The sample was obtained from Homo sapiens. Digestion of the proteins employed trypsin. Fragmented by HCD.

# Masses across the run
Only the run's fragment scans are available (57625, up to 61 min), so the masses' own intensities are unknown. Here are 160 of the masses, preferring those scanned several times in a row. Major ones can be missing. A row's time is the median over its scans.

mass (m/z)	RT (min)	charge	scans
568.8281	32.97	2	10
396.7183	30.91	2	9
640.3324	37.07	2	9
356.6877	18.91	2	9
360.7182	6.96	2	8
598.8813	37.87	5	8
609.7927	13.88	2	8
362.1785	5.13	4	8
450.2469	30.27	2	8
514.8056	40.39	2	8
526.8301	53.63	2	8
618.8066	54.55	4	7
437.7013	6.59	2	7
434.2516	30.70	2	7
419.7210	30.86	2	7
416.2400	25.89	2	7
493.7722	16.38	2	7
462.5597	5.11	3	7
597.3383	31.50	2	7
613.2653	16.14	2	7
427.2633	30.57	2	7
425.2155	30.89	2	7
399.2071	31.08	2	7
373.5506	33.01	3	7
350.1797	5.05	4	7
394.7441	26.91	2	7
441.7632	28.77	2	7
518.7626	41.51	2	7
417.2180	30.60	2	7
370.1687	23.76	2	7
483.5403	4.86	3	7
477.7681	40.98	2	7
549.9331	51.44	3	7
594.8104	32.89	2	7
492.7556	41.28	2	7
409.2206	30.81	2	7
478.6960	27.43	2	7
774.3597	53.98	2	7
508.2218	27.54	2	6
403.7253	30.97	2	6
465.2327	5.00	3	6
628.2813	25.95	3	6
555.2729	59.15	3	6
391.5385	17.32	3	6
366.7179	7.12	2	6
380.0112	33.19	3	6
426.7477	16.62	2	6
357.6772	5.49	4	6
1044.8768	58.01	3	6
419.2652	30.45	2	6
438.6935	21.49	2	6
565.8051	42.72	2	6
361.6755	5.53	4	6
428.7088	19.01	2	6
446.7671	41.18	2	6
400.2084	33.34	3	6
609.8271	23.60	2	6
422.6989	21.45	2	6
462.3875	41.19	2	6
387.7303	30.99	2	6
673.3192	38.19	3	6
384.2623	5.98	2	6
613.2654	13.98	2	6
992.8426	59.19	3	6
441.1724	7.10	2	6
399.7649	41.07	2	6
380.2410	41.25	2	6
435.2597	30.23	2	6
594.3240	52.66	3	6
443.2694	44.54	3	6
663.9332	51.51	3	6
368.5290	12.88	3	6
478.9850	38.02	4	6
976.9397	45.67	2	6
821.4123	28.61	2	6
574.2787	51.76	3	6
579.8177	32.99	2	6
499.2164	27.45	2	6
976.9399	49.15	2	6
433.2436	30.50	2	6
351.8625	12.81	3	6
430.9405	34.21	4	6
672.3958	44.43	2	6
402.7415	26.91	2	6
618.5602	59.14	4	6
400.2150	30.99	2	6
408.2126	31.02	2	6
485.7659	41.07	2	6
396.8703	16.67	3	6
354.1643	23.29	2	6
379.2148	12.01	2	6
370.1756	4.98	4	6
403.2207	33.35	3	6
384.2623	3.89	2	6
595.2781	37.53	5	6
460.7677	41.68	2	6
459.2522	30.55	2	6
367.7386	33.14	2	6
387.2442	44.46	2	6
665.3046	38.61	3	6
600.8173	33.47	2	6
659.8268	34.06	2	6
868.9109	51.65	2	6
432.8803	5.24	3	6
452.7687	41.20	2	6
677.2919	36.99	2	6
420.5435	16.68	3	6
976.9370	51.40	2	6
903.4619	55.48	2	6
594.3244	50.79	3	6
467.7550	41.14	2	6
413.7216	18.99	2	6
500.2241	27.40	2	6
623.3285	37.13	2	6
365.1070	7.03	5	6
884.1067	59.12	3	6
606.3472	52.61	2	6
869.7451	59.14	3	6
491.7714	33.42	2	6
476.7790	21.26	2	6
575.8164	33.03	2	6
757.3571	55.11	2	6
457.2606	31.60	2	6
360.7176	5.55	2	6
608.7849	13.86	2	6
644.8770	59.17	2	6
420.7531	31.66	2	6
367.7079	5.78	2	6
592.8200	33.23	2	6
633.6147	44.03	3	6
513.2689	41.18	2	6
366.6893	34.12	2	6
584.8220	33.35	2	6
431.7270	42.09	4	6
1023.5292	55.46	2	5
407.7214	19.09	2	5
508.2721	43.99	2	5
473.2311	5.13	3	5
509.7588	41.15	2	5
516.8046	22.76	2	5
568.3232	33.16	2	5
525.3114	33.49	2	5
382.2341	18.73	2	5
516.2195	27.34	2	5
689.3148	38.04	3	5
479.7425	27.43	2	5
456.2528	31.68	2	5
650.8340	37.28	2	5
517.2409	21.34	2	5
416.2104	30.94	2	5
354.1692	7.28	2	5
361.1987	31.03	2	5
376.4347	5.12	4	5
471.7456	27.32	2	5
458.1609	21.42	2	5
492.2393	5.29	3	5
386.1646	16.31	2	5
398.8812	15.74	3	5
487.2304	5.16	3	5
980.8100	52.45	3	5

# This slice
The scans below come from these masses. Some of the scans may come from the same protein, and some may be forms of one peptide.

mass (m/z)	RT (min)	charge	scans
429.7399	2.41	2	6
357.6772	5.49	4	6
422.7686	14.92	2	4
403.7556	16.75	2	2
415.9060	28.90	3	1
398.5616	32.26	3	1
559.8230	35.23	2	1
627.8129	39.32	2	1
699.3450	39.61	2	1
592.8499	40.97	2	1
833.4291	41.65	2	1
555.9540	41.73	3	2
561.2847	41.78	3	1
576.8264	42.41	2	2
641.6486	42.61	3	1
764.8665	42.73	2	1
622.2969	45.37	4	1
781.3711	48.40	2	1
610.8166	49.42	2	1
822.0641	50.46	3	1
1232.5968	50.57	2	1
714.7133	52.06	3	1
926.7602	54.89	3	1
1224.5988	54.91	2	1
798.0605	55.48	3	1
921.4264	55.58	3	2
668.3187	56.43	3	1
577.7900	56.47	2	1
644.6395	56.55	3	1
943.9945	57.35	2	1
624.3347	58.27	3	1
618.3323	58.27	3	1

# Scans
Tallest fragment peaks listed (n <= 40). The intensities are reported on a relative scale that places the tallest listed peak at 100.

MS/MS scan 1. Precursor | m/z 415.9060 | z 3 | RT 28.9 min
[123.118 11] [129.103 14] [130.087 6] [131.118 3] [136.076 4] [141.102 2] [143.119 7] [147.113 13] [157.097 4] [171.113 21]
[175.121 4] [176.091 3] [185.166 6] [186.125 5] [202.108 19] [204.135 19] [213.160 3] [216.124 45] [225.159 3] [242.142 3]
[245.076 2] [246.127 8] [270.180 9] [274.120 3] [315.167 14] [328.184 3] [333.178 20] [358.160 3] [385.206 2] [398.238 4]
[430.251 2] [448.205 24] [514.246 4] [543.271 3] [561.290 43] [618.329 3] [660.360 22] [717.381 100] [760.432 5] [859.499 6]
Candidate: IC[Carbamidomethyl]IVTK[Carbamidomethyl]EGIR [35%] / IC[Carbamidomethyl]IVTKE[Carbamidomethyl]GIR [5%]
Localization is not certain.
Protein: Proteasome subunit beta type-1 (PSMB1, P20618), if the peptide is right
Peak annotations for the first candidate:
175.12 y1
760.43 y6
859.50 y7
430.25 y7++
274.12 b2
246.13 a2

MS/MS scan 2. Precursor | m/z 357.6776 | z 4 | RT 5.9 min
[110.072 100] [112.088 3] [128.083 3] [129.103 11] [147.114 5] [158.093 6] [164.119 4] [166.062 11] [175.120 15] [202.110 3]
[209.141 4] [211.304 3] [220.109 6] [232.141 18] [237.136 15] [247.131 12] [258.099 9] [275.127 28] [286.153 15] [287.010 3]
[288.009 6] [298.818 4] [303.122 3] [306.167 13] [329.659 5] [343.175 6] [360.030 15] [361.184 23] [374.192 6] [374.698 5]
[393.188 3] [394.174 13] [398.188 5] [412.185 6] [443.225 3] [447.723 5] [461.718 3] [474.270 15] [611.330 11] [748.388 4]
Candidate: HHHHHHHHRR [85%]
Protein: Protein BEAN1 (BEAN1, Q3B7T3)
Peak annotations:
175.12 y1
275.13 b2
412.19 b3
158.09 y1-NH3
394.17 b3-H2O
247.13 a2
110.07 imm(H)
112.09 imm(R-NH3)

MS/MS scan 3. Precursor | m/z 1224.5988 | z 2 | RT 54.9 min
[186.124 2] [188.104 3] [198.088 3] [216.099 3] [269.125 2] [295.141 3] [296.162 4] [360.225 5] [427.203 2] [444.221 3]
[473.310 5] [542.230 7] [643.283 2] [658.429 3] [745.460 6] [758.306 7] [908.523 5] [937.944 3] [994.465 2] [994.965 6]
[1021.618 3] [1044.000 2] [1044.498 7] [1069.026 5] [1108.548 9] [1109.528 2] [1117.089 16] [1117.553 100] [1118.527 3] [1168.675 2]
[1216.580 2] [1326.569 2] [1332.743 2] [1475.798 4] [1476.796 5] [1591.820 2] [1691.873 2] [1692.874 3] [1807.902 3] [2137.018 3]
Candidate: NTPPTMDTDGSYFLYSK[Carbamidomethyl]LNVK [90%]
Peak annotations:
360.23 y3
473.31 y4
658.43 y5
745.46 y6
908.52 y7
1021.62 y8
1168.68 y9
1475.80 y12
1691.87 y14
216.10 b2
1108.55 y19-NH3++
198.09 b2-H2O
295.14 b3-H2O
188.10 a2
296.16 internal-TPP
427.20 internal-PPTM
542.23 internal-PPTMD
643.28 internal-PPTMDT
1476.80 y12 isotope
1692.87 y14 isotope

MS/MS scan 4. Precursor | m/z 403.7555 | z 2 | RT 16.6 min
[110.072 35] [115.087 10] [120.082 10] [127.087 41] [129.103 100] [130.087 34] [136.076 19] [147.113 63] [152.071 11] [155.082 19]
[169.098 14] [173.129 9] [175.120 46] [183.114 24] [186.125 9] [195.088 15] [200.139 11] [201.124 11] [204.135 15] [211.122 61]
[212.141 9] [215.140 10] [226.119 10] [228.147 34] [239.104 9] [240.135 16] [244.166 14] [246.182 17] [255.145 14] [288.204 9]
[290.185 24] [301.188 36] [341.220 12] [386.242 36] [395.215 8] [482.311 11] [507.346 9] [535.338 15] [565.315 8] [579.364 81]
Candidate: ARPPLPR [60%]
Peak annotations:
175.12 y1
482.31 y4
579.36 y5
290.19 y5++
228.15 b2
535.34 b5
255.15 y2-NH3
211.12 b2-NH3
507.35 a5

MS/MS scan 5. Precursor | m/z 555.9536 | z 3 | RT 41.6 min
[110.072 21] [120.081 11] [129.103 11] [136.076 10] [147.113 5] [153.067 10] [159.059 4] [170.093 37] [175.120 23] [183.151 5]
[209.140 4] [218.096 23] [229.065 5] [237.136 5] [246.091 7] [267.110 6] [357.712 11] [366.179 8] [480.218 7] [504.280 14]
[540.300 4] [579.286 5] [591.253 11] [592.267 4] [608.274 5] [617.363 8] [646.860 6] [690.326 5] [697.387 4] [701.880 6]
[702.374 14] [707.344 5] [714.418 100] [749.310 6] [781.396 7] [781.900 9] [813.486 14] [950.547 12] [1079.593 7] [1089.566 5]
Candidate: no peptide assigned

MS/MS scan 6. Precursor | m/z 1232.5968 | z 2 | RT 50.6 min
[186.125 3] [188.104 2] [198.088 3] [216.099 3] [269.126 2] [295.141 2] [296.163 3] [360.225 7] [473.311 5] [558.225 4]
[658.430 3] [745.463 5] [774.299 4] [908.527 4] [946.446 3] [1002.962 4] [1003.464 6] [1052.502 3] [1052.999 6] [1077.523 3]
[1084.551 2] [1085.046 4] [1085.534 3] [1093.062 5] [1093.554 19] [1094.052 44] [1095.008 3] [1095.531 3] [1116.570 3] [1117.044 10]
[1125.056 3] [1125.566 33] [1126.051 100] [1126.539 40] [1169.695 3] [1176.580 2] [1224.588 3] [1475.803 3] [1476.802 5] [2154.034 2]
Candidate: NTPPTM[Oxidation]DTDGSYFLYSK[Carbamidomethyl]LNVK [35%]
Peak annotations:
360.23 y3
473.31 y4
658.43 y5
745.46 y6
908.53 y7
1475.80 y12
1125.06 y19++
216.10 b2
1053.00 b18++
198.09 b2-H2O
295.14 b3-H2O
188.10 a2
1476.80 y12 isotope

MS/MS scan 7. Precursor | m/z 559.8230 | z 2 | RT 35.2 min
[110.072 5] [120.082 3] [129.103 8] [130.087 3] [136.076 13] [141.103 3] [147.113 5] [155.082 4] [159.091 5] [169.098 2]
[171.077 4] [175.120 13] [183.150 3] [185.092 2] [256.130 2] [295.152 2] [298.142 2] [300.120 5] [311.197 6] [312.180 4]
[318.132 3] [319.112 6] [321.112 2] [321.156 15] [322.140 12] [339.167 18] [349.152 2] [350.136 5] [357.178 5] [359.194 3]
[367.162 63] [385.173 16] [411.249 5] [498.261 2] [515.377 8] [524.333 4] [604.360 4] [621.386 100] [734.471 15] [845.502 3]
Candidate: S[Dehydrated]VSELPIVHR [40%] / SVSE[Dehydrated]LPIVHR [30%] / SVS[Dehydrated]ELPIVHR [15%]
Localization is not certain.
Peak annotations for the first candidate:
175.12 y1
312.18 y2
411.25 y3
524.33 y4
621.39 y5
311.20 y5++
734.47 y6
169.10 b2
256.13 b3
385.17 b4
498.26 b5
295.15 y2-NH3
604.36 y5-NH3
845.50 y7-H2O
367.16 b4-H2O
141.10 a2
357.18 a4
110.07 imm(H)

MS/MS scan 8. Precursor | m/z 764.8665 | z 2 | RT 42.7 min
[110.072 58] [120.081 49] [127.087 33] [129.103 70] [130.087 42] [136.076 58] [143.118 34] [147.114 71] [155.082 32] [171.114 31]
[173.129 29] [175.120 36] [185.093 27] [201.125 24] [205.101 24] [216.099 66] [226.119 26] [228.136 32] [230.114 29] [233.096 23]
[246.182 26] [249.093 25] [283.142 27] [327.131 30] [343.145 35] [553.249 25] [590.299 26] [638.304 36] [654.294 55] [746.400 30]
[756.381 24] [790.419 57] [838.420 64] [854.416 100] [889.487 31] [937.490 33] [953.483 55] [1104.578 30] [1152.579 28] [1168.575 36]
Candidate: MTQSQVSITC[Carbamidomethyl]M[Oxidation]VK [99%]
Peak annotations:
147.11 y1
246.18 y2
553.25 y4
654.29 y5
854.42 y7
953.48 y8
1168.58 y10
233.10 b2
129.10 y1-H2O
130.09 y1-NH3
590.30 y5-CH4SO
790.42 y7-CH4SO
889.49 y8-CH4SO
1104.58 y10-CH4SO
343.15 b3-H2O
205.10 a2

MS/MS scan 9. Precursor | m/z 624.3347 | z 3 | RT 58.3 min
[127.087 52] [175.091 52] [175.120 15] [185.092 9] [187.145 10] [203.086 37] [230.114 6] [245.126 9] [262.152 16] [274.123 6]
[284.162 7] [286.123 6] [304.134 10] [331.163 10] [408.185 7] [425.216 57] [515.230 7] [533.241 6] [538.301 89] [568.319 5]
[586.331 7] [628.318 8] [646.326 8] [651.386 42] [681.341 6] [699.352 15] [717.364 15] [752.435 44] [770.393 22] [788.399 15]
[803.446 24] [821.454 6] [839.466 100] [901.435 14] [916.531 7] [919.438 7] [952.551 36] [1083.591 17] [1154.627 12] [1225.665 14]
Candidate: AMTTGAIAAMLSTILYSR [99%]
Protein: Proteasome subunit beta type-1 (PSMB1, P20618)
Peak annotations:
175.12 y1
262.15 y2
425.22 y3
538.30 y4
651.39 y5
752.44 y6
839.47 y7
952.55 y8
1083.59 y9
1154.63 y10
1225.67 y11
203.09 b2
304.13 b3
533.24 b6
646.33 b7
717.36 b8
788.40 b9
919.44 b10
245.13 y2-NH3
408.19 y3-NH3
821.45 y7-H2O
286.12 b3-H2O
515.23 b6-H2O
628.32 b7-H2O
699.35 b8-H2O
770.39 b9-H2O
901.44 b10-H2O
175.09 a2
230.11 internal-TGA
274.12 internal-AAM
331.16 internal-TTGA

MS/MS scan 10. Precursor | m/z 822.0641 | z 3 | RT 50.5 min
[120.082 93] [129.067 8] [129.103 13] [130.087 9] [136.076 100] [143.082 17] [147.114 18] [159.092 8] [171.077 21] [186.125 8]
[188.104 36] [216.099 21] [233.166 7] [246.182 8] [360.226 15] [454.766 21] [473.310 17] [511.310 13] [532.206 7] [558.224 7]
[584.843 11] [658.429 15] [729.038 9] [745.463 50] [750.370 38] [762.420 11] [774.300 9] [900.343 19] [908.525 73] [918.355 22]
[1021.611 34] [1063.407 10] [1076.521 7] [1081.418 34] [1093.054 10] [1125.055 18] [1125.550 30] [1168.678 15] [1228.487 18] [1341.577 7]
Compared with scan 3, this peptide measures about 15.99 Da heavier. Recurring here: scan 3's b2, y3, y4, y5, y6, y7, y8 and y9.
Candidate: NTPPTM[Oxidation]DTDGSYFLYSK[Carbamidomethyl]LNVK [80%] / NTPP[Oxidation]TMDTDGSYFLYSK[Carbamidomethyl]LNVK [10%]
Localization is not certain.
Peak annotations for the first candidate:
147.11 y1
246.18 y2
360.23 y3
473.31 y4
658.43 y5
745.46 y6
908.53 y7
454.77 y7++
1021.61 y8
511.31 y8++
1168.68 y9
584.84 y9++
1076.52 y18++
1125.06 y19++
750.37 y19+++
216.10 b2
129.10 y1-H2O
130.09 y1-NH3
1093.05 y19-CH4SO++
188.10 a2
558.22 internal-PPTM[Oxidation]D
120.08 imm(F)
136.08 imm(Y)
1125.55 y19++ isotope

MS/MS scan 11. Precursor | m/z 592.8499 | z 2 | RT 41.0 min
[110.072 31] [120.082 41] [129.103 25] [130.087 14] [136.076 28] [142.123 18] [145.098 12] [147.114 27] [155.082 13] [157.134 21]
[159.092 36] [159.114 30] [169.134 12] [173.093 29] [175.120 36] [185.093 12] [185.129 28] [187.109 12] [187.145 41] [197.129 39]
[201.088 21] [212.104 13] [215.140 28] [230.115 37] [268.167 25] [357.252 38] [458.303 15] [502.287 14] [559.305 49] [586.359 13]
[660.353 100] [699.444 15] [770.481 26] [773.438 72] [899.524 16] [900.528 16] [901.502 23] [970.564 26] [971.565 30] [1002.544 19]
Candidate: LTAEAIQTPLK [99%]
Protein: Borealin (CDCA8, Q53HL2)
Peak annotations:
147.11 y1
357.25 y3
458.30 y4
586.36 y5
699.44 y6
770.48 y7
899.52 y8
970.56 y9
215.14 b2
129.10 y1-H2O
130.09 y1-NH3
197.13 b2-H2O
268.17 b3-H2O
187.15 a2
900.53 y8 isotope
971.57 y9 isotope

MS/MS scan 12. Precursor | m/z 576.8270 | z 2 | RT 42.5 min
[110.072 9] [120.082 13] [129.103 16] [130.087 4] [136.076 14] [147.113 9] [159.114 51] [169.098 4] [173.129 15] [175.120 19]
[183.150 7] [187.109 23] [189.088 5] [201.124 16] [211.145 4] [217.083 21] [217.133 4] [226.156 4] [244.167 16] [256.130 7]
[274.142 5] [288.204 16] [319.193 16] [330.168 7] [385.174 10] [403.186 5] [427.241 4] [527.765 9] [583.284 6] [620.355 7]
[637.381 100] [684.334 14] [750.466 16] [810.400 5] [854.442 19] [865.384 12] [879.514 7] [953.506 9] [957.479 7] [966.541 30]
Candidate: SVSELPIVH[Oxidation]R [65%] / SVSELP[Oxidation]IVHR [10%]
Localization is not certain.
Peak annotations for the first candidate:
175.12 y1
427.24 y3
637.38 y5
319.19 y5++
750.47 y6
879.51 y7
966.54 y8
187.11 b2
274.14 b3
403.19 b4
620.36 y5-NH3
169.10 b2-H2O
256.13 b3-H2O
385.17 b4-H2O
159.11 a2
183.15 internal-LP-CO
189.09 internal-SE-CO
211.15 internal-LP
217.08 internal-SE
330.17 internal-SEL
110.07 imm(H)

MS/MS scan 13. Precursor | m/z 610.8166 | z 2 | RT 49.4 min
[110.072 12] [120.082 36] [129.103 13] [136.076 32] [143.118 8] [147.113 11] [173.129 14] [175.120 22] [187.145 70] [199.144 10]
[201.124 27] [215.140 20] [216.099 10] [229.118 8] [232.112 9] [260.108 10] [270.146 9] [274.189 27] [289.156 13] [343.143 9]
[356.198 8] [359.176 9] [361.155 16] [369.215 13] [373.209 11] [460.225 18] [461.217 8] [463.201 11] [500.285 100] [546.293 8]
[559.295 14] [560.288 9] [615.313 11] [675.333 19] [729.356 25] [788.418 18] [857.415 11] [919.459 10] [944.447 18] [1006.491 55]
Candidate: TLSMIEEEIR [99%]
Protein: PALM2-AKAP2 fusion protein (PALM2AKAP2, Q9Y2D5)
Peak annotations:
175.12 y1
788.42 y6
919.46 y7
1006.49 y8
560.29 y9++
215.14 b2
546.29 b5
675.33 b6
187.15 a2
Likely co-fragmented peptide: VTC[Carbamidomethyl]VVVDISQNDPEVR, charge 3, m/z 610.64; its peaks: b2 201.12, y2 274.19, b3 361.16, b4 460.23, y4 500.29, b5 559.30, y5 615.31, y6 729.36, y7 857.42, y8 944.45

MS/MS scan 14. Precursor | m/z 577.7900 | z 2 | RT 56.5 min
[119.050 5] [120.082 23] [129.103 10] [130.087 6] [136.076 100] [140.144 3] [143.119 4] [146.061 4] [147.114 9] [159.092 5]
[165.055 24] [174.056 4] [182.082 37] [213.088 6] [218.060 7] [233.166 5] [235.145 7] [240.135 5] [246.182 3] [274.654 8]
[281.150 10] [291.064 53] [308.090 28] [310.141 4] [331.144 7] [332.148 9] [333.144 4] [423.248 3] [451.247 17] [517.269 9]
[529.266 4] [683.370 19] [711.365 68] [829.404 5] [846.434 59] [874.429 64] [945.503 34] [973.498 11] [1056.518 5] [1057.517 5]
Candidate: RFFPYYVY [98%]
Protein: Proteasome subunit beta type-1 (PSMB1, P20618)
Peak annotations:
182.08 y1
281.15 y2
451.25 b3
274.65 b4++
711.37 b5
874.43 b6
973.50 b7
423.25 a3
683.37 a5
846.43 a6
945.50 a7
120.08 imm(F)
136.08 imm(Y)

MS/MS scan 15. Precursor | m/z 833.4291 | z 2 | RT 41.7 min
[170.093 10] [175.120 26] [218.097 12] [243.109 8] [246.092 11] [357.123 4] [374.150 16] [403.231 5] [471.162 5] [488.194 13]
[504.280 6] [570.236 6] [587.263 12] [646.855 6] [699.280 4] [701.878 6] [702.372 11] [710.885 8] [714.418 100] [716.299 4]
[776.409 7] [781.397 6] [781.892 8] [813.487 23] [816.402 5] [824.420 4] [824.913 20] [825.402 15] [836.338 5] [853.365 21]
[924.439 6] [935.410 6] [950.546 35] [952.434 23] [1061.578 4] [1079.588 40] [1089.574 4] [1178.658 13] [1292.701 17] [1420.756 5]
Candidate: none found

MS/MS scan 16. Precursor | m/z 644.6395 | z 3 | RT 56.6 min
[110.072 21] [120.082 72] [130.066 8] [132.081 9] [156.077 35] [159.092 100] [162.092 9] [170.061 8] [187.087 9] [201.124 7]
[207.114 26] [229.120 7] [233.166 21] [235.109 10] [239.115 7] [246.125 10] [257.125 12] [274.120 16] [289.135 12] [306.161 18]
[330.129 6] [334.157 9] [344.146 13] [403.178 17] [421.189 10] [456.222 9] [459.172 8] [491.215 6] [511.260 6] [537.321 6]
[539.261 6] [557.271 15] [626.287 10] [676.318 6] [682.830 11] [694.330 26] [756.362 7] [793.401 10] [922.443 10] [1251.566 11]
Candidate: FSWFIDDVEVHTAQTH [99%]
Peak annotations:
156.08 y1
257.13 y2
456.22 y4
557.27 y5
694.33 y6
793.40 y7
922.44 y8
511.26 y9++
1251.57 y11
626.29 y11++
682.83 y12++
756.36 y13++
235.11 b2
421.19 b3
239.12 y2-H2O
539.26 y5-H2O
676.32 y6-H2O
403.18 b3-H2O
207.11 a2
201.12 internal-ID-CO
229.12 internal-ID
246.13 internal-SW-CO
274.12 internal-SW
306.16 internal-WF-CO
330.13 internal-DDV
334.16 internal-WF
344.15 internal-IDD
459.17 internal-DDVE
491.22 internal-FIDD
110.07 imm(H)
120.08 imm(F)
159.09 imm(W)

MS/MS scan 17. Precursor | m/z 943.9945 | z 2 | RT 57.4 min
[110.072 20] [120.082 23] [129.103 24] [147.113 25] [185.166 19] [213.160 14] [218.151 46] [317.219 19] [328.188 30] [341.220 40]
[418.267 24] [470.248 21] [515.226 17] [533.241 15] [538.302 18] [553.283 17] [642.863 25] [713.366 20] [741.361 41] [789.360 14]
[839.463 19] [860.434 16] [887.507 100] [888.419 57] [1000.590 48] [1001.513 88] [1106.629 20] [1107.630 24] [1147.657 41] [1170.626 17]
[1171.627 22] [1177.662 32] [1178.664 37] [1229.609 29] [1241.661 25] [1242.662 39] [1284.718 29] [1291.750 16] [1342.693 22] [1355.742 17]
Relative to scan 9, this peptide measures about 15.99 Da heavier. Shared peaks include scan 9's b6, y4 and y7. Shifted by that mass: that scan's y10 to 1170.63, y11 to 1241.66.
Candidate: AMTTGAIAAM[Oxidation]LSTILYSR [90%]
Protein: Proteasome subunit beta type-1 (PSMB1, P20618)
Peak annotations:
538.30 y4
839.46 y7
1170.63 y10
1241.66 y11
533.24 b6
1106.63 y10-CH4SO
1177.66 y11-CH4SO
515.23 b6-H2O
1107.63 y10-CH4SO isotope
1171.63 y10 isotope
1178.66 y11-CH4SO isotope

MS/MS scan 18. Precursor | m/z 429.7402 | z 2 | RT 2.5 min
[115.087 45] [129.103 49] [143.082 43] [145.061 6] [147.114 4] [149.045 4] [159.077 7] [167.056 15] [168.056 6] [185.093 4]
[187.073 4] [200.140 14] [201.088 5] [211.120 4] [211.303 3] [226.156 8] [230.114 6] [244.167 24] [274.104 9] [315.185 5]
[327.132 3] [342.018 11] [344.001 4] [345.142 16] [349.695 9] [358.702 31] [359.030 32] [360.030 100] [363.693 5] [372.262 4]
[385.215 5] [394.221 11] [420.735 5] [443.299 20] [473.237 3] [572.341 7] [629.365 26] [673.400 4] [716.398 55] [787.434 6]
Candidate: AASGEAKPK [99%]
Protein: Histone H1.2 (H1-2, P16403) (or a close relative)
Peak annotations:
147.11 y1
244.17 y2
372.26 y3
443.30 y4
572.34 y5
629.37 y6
315.19 y6++
716.40 y7
358.70 y7++
787.43 y8
394.22 y8++
143.08 b2
230.11 b3
129.10 y1-H2O
226.16 y2-H2O
349.70 y7-H2O++
385.22 y8-H2O++
115.09 a2
420.74 p-H2O++
145.06 internal-SG
159.08 internal-AS
187.07 internal-GE
200.14 internal-AK
201.09 internal-EA
274.10 internal-SGE
345.14 internal-ASGE

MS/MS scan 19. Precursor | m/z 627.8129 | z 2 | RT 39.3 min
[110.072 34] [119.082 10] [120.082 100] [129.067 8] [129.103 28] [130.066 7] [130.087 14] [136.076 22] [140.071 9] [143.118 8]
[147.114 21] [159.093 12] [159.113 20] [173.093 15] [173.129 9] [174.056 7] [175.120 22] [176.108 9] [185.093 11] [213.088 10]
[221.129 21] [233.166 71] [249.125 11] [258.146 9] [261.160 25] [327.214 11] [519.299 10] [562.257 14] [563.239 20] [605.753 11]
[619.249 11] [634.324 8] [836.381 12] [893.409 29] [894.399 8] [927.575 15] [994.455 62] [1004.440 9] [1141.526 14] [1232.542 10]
Candidate: IFTGSDDC[Carbamidomethyl]LVK [99%]
Protein: PH-interacting protein (PHIP, Q8WWQ0) (or a close relative)
Peak annotations:
147.11 y1
519.30 y4
634.32 y5
836.38 y7
893.41 y8
994.46 y9
1141.53 y10
261.16 b2
129.10 y1-H2O
130.09 y1-NH3
562.26 y10-H2O++
233.17 a2
221.13 internal-FT-CO
249.13 internal-FT
120.08 imm(F)

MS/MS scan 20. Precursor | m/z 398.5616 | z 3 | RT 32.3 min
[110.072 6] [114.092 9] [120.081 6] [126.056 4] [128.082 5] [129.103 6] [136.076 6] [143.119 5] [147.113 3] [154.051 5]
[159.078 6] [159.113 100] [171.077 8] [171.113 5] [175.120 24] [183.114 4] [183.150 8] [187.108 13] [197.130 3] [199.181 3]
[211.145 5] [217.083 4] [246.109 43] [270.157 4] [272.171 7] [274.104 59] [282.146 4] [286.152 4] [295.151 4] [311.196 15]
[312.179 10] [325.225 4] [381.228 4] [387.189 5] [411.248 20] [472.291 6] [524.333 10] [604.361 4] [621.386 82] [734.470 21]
Candidate: SVSE[Carbamidomethyl]LPIVHR [65%] / [Carbamidomethyl]-SVSELPIVHR [5%]
Localization is not certain.
Peak annotations for the first candidate:
175.12 y1
312.18 y2
411.25 y3
524.33 y4
621.39 y5
311.20 y5++
734.47 y6
187.11 b2
295.15 y2-NH3
604.36 y5-NH3
159.11 a2
183.15 internal-LP-CO
211.15 internal-LP
246.11 internal-SE[Carbamidomethyl]-CO
274.10 internal-SE[Carbamidomethyl]
387.19 internal-SE[Carbamidomethyl]L
110.07 imm(H)

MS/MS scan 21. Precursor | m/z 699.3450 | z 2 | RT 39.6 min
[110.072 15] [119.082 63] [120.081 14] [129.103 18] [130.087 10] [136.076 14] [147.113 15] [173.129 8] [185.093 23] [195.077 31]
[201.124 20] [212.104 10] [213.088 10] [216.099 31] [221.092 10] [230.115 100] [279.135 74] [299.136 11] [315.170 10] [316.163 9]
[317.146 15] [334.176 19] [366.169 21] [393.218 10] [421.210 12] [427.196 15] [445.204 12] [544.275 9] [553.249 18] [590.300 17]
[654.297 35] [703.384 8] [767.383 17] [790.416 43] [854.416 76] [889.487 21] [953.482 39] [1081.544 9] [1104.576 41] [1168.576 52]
Compared with scan 8, the neutral mass is about 131.04 Da lighter. The peaks in common include that scan's y1, y4, y5, y7, y8 and y10.
Candidate: TQSQVSITC[Carbamidomethyl]M[Oxidation]VK [99%]
Peak annotations:
147.11 y1
393.22 y3
553.25 y4
654.30 y5
767.38 y6
854.42 y7
953.48 y8
1081.54 y9
1168.58 y10
230.12 b2
317.15 b3
445.20 b4
544.28 b5
129.10 y1-H2O
130.09 y1-NH3
590.30 y5-CH4SO
703.38 y6-CH4SO
790.42 y7-CH4SO
889.49 y8-CH4SO
1104.58 y10-CH4SO
212.10 b2-H2O
213.09 b2-NH3
299.14 b3-H2O
427.20 b4-H2O
173.13 internal-SI-CO
201.12 internal-SI
216.10 internal-QS
315.17 internal-SQV

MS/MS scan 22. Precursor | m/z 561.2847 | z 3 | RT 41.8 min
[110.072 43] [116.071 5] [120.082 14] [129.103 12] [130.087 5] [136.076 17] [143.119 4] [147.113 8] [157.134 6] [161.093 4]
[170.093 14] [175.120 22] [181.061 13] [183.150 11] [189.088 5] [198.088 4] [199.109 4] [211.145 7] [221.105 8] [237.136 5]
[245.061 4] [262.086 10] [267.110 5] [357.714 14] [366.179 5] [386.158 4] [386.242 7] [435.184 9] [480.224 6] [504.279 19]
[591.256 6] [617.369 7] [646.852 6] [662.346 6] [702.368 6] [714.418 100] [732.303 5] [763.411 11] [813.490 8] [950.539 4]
Candidate: unassigned

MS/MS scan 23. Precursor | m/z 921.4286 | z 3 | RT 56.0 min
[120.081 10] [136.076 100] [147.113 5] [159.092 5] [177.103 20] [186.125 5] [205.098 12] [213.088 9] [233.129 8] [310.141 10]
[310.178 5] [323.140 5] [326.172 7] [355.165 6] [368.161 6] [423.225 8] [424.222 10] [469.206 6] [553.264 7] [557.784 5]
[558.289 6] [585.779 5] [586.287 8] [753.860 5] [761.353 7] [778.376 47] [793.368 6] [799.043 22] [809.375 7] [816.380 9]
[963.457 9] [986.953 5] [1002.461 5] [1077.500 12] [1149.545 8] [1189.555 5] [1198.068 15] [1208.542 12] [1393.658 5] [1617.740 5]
Candidate: GFYPPDIYTEWK[Carbamidomethyl]MNGQPQENYK [90%]
Peak annotations:
147.11 y1
310.18 y2
424.22 y3
553.26 y4
778.38 y6
963.46 y8
1077.50 y9
1208.54 y10
1393.66 y11
986.95 y15++
1198.07 y19++
799.04 y19+++
205.10 b2
368.16 b3
761.35 y6-NH3
1189.56 y19-NH3++
177.10 a2
213.09 internal-PD
310.14 internal-PPD
326.17 internal-PDI
355.17 internal-PQE
423.23 internal-PPDI
469.21 internal-PQEN
586.29 internal-PPDIY
120.08 imm(F)
136.08 imm(Y)
159.09 imm(W)

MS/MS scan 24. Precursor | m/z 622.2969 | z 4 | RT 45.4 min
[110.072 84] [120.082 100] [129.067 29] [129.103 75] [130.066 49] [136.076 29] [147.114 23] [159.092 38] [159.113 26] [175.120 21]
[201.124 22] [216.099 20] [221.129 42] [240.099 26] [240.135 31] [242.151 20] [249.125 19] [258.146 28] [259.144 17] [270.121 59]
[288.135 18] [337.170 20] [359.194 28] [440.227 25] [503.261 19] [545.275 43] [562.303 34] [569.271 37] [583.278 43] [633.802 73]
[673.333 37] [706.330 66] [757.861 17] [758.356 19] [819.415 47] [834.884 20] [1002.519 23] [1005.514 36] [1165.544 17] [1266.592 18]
Candidate: KETWQQGNTFTC[Carbamidomethyl]SVLHEGLHN [99%]
Peak annotations:
270.12 y2
440.23 y4
569.27 y5
706.33 y6
819.42 y7
1005.51 y9
503.26 y9++
1165.54 y10
583.28 y10++
1266.59 y11
633.80 y11++
757.86 y13++
258.15 b2
359.19 b3
545.28 b4
673.33 b5
337.17 b5++
834.88 y15-NH3++
240.14 b2-H2O
216.10 internal-NT
221.13 internal-TF-CO
249.13 internal-TF
288.14 internal-TW
110.07 imm(H)
120.08 imm(F)
159.09 imm(W)
758.36 y13++ isotope

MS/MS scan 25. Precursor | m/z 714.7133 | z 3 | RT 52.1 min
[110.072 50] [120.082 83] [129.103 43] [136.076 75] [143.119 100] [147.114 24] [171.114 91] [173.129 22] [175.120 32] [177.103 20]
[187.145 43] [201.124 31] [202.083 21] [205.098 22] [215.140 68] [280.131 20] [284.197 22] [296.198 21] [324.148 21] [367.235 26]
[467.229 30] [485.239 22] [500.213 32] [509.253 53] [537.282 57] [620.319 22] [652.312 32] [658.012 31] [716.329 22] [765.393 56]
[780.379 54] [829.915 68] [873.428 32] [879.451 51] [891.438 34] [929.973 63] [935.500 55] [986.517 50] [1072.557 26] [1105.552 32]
Candidate: unknown

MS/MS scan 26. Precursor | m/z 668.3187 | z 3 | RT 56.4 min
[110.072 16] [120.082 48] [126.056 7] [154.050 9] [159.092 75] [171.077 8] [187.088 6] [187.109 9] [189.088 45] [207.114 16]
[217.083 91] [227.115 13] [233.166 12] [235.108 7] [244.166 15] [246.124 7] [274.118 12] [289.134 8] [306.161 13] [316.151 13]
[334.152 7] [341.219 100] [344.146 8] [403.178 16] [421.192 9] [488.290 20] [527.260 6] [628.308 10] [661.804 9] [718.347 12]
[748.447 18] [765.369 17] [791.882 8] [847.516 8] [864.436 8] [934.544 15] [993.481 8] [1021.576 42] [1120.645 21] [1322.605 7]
Relative to scan 16, this peptide measures about 71.04 Da heavier. Shared peaks include scan 16's b2 and b3. Moved by the same mass: scan 16's y1 to 227.12 (y2 here), y4 to 527.26 (y5 here), y5 to 628.31 (y6 here), y6 to 765.37 (y7 here), y7 to 864.44 (y8 here).
Candidate: FSWFIDDVEVHTAQTHA [99%]
Peak annotations:
227.12 y2
527.26 y5
628.31 y6
765.37 y7
864.44 y8
993.48 y9
1322.61 y12
661.80 y12++
718.35 y13++
791.88 y14++
235.11 b2
421.19 b3
403.18 b3-H2O
207.11 a2
344.15 internal-IDD
110.07 imm(H)
120.08 imm(F)
159.09 imm(W)

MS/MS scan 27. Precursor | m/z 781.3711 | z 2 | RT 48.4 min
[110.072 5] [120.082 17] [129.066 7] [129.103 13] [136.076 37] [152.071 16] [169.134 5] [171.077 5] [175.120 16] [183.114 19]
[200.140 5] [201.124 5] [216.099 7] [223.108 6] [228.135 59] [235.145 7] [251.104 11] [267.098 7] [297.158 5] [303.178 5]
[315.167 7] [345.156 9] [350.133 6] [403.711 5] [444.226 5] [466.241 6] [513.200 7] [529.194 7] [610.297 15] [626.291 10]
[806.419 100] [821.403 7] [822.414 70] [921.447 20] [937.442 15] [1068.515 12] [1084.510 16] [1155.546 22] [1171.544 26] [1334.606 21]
Candidate: GAVYSFDP[Oxidation]VGSYQR [55%]
Protein: Proteasome subunit beta type-1 (PSMB1, P20618), if the peptide is right
Peak annotations:
175.12 y1
303.18 y2
466.24 y3
610.30 y5
822.41 y7
937.44 y8
1084.51 y9
1171.54 y10
1334.61 y11
129.07 b2
228.14 b3
200.14 a3
223.11 internal-YS-CO
251.10 internal-YS
350.13 internal-SFD
513.20 internal-YSFD
120.08 imm(F)
136.08 imm(Y)

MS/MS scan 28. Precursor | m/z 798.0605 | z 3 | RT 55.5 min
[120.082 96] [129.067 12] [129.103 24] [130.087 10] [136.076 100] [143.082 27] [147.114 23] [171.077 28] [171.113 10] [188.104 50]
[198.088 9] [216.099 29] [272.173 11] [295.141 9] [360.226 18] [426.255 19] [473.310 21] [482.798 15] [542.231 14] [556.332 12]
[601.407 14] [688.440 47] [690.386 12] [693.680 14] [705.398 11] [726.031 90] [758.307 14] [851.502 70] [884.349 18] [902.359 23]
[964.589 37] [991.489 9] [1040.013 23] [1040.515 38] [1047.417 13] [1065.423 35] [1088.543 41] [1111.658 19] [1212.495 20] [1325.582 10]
Candidate: NTPPTMDTDGSYFLYSKLNVK with an M+1 precursor [99%]
Peak annotations:
147.11 y1
360.23 y3
473.31 y4
601.41 y5
688.44 y6
851.50 y7
426.26 y7++
964.59 y8
482.80 y8++
1111.66 y9
556.33 y9++
991.49 y17++
1040.01 y18++
693.68 y18+++
1088.54 y19++
726.03 y19+++
216.10 b2
129.10 y1-H2O
130.09 y1-NH3
198.09 b2-H2O
295.14 b3-H2O
188.10 a2
542.23 internal-PPTMD
120.08 imm(F)
136.08 imm(Y)
1040.52 y18++ isotope

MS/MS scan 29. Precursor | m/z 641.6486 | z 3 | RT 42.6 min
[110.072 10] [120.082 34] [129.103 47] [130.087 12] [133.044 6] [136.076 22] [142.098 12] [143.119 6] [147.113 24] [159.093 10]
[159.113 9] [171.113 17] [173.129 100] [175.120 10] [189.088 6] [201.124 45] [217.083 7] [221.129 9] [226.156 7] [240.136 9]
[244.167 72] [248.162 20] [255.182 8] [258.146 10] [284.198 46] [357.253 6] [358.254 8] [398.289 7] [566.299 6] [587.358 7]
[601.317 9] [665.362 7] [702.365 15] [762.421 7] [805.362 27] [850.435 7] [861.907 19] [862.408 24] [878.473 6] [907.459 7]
Candidate: TVIGC[Carbamidomethyl]SGFH[Carbamidomethyl]GDC[Carbamidomethyl]LTLTK [35%]
Protein: Proteasome subunit beta type-1 (PSMB1, P20618), if the peptide is right
Peak annotations:
147.11 y1
248.16 y2
850.44 y7
907.46 y8
805.36 y14++
861.91 y15++
201.12 b2
129.10 y1-H2O
130.09 y1-NH3
173.13 a2
143.12 internal-IG-CO
171.11 internal-IG
110.07 imm(H)
120.08 imm(F)
133.04 imm(C(cam))
862.41 y15++ isotope

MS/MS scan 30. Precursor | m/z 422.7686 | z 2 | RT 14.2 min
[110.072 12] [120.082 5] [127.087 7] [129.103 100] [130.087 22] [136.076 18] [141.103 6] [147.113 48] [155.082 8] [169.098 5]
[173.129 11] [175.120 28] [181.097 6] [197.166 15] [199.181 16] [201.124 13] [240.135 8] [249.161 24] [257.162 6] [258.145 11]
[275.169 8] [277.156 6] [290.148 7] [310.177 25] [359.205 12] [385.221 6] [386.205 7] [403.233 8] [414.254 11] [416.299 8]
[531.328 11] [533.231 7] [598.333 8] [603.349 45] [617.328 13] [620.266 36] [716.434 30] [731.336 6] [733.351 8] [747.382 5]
Candidate: KLISQQK [99%]
Protein: T-complex protein 1 subunit eta (CCT7, Q99832)
Peak annotations:
147.11 y1
275.17 y2
403.23 y3
603.35 y5
716.43 y6
129.10 y1-H2O
130.09 y1-NH3
257.16 y2-H2O
258.15 y2-NH3
385.22 y3-H2O
386.21 y3-NH3
414.25 p-NH3++

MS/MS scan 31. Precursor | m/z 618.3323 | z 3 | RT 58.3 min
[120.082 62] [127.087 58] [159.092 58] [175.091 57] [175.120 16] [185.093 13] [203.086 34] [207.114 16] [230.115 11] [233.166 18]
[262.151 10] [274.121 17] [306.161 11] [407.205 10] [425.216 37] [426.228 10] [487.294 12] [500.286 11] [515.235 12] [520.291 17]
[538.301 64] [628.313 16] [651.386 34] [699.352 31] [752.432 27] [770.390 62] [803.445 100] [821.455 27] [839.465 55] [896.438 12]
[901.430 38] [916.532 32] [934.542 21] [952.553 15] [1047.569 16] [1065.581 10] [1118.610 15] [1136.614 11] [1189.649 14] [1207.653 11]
Candidate: AMTT[Dehydrated]GAIAAMLSTILYSR [45%] / AMT[Dehydrated]TGAIAAMLSTILYSR [40%]
Localization is not certain.
Protein: Proteasome subunit beta type-1 (PSMB1, P20618)
Peak annotations for the first candidate:
175.12 y1
262.15 y2
425.22 y3
538.30 y4
651.39 y5
752.43 y6
839.47 y7
952.55 y8
203.09 b2
515.24 b6
628.31 b7
699.35 b8
770.39 b9
901.43 b10
407.21 y3-H2O
520.29 y4-H2O
821.46 y7-H2O
934.54 y8-H2O
1065.58 y9-H2O
1136.61 y10-H2O
1207.65 y11-H2O
175.09 a2
185.09 internal-TT[Dehydrated]
274.12 internal-AAM

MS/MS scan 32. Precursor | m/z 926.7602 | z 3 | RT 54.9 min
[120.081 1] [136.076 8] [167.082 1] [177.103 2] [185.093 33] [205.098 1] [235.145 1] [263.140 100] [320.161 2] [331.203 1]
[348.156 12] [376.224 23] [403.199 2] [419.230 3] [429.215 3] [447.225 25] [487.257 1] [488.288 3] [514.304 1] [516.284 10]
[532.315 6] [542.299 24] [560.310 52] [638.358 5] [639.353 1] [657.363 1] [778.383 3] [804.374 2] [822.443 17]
Candidate: GFYPPDIYTEWK[Carbamidomethyl]M[Oxidation]NGQPQENYK [20%] / GFYPPDIYTEW[Oxidation]K[Carbamidomethyl]MNGQPQENYK [5%]
Localization is not certain.
Peak annotations for the first candidate:
778.38 y6
804.37 y19+++
205.10 b2
177.10 a2
120.08 imm(F)
136.08 imm(Y)

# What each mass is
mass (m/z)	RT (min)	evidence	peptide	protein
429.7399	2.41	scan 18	AASGEAKPK	H1-2 (or a close relative)
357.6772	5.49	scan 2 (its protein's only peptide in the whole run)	HHHHHHHHRR	BEAN1 (rests on one peptide)
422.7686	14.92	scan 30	KLISQQK	CCT7
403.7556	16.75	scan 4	ARPPLPR (uncertain)	-
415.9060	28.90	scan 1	IC[Carbamidomethyl]IVTK[Carbamidomethyl]EGIR (only a guess)	PSMB1, if the peptide is right
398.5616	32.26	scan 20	SVSE[Carbamidomethyl]LPIVHR (uncertain)	-
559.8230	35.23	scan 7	S[Dehydrated]VSELPIVHR (site uncertain)	-
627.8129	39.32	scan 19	IFTGSDDC[Carbamidomethyl]LVK	PHIP (or a close relative)
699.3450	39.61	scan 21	TQSQVSITC[Carbamidomethyl]M[Oxidation]VK	-
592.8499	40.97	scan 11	LTAEAIQTPLK	CDCA8
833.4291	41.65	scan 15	unknown	-
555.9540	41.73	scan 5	unknown	-
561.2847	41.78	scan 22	unknown	-
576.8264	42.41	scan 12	SVSELPIVH[Oxidation]R (uncertain)	-
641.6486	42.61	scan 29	TVIGC[Carbamidomethyl]SGFH[Carbamidomethyl]GDC[Carbamidomethyl]LTLTK (only a guess)	PSMB1, if the peptide is right
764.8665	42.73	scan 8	MTQSQVSITC[Carbamidomethyl]M[Oxidation]VK	-
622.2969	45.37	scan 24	KETWQQGNTFTC[Carbamidomethyl]SVLHEGLHN	-
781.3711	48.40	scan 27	GAVYSFDP[Oxidation]VGSYQR (uncertain)	PSMB1, if the peptide is right
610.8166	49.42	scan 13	TLSMIEEEIR	PALM2AKAP2
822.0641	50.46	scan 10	NTPPTM[Oxidation]DTDGSYFLYSK[Carbamidomethyl]LNVK (site uncertain)	-
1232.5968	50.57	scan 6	NTPPTM[Oxidation]DTDGSYFLYSK[Carbamidomethyl]LNVK (only a guess)	-
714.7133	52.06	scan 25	unknown	-
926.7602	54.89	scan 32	GFYPPDIYTEWK[Carbamidomethyl]M[Oxidation]NGQPQENYK (only a guess)	-
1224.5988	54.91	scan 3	NTPPTMDTDGSYFLYSK[Carbamidomethyl]LNVK	-
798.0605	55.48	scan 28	NTPPTMDTDGSYFLYSKLNVK with an M+1 precursor	-
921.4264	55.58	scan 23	GFYPPDIYTEWK[Carbamidomethyl]MNGQPQENYK	-
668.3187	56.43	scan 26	FSWFIDDVEVHTAQTHA	-
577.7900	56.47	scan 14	RFFPYYVY	PSMB1
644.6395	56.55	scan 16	FSWFIDDVEVHTAQTH	-
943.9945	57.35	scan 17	AMTTGAIAAM[Oxidation]LSTILYSR	PSMB1
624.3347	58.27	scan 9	AMTTGAIAAMLSTILYSR	PSMB1
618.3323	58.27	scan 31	AMTT[Dehydrated]GAIAAMLSTILYSR (site uncertain)	PSMB1

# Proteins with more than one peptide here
- Scans 9, 14, 17 and 31: 2 peptides of Proteasome subunit beta type-1 (PSMB1, P20618). These scans cover residues 110-135 of its 241 residues. Scans 1, 27 and 29 may belong here too.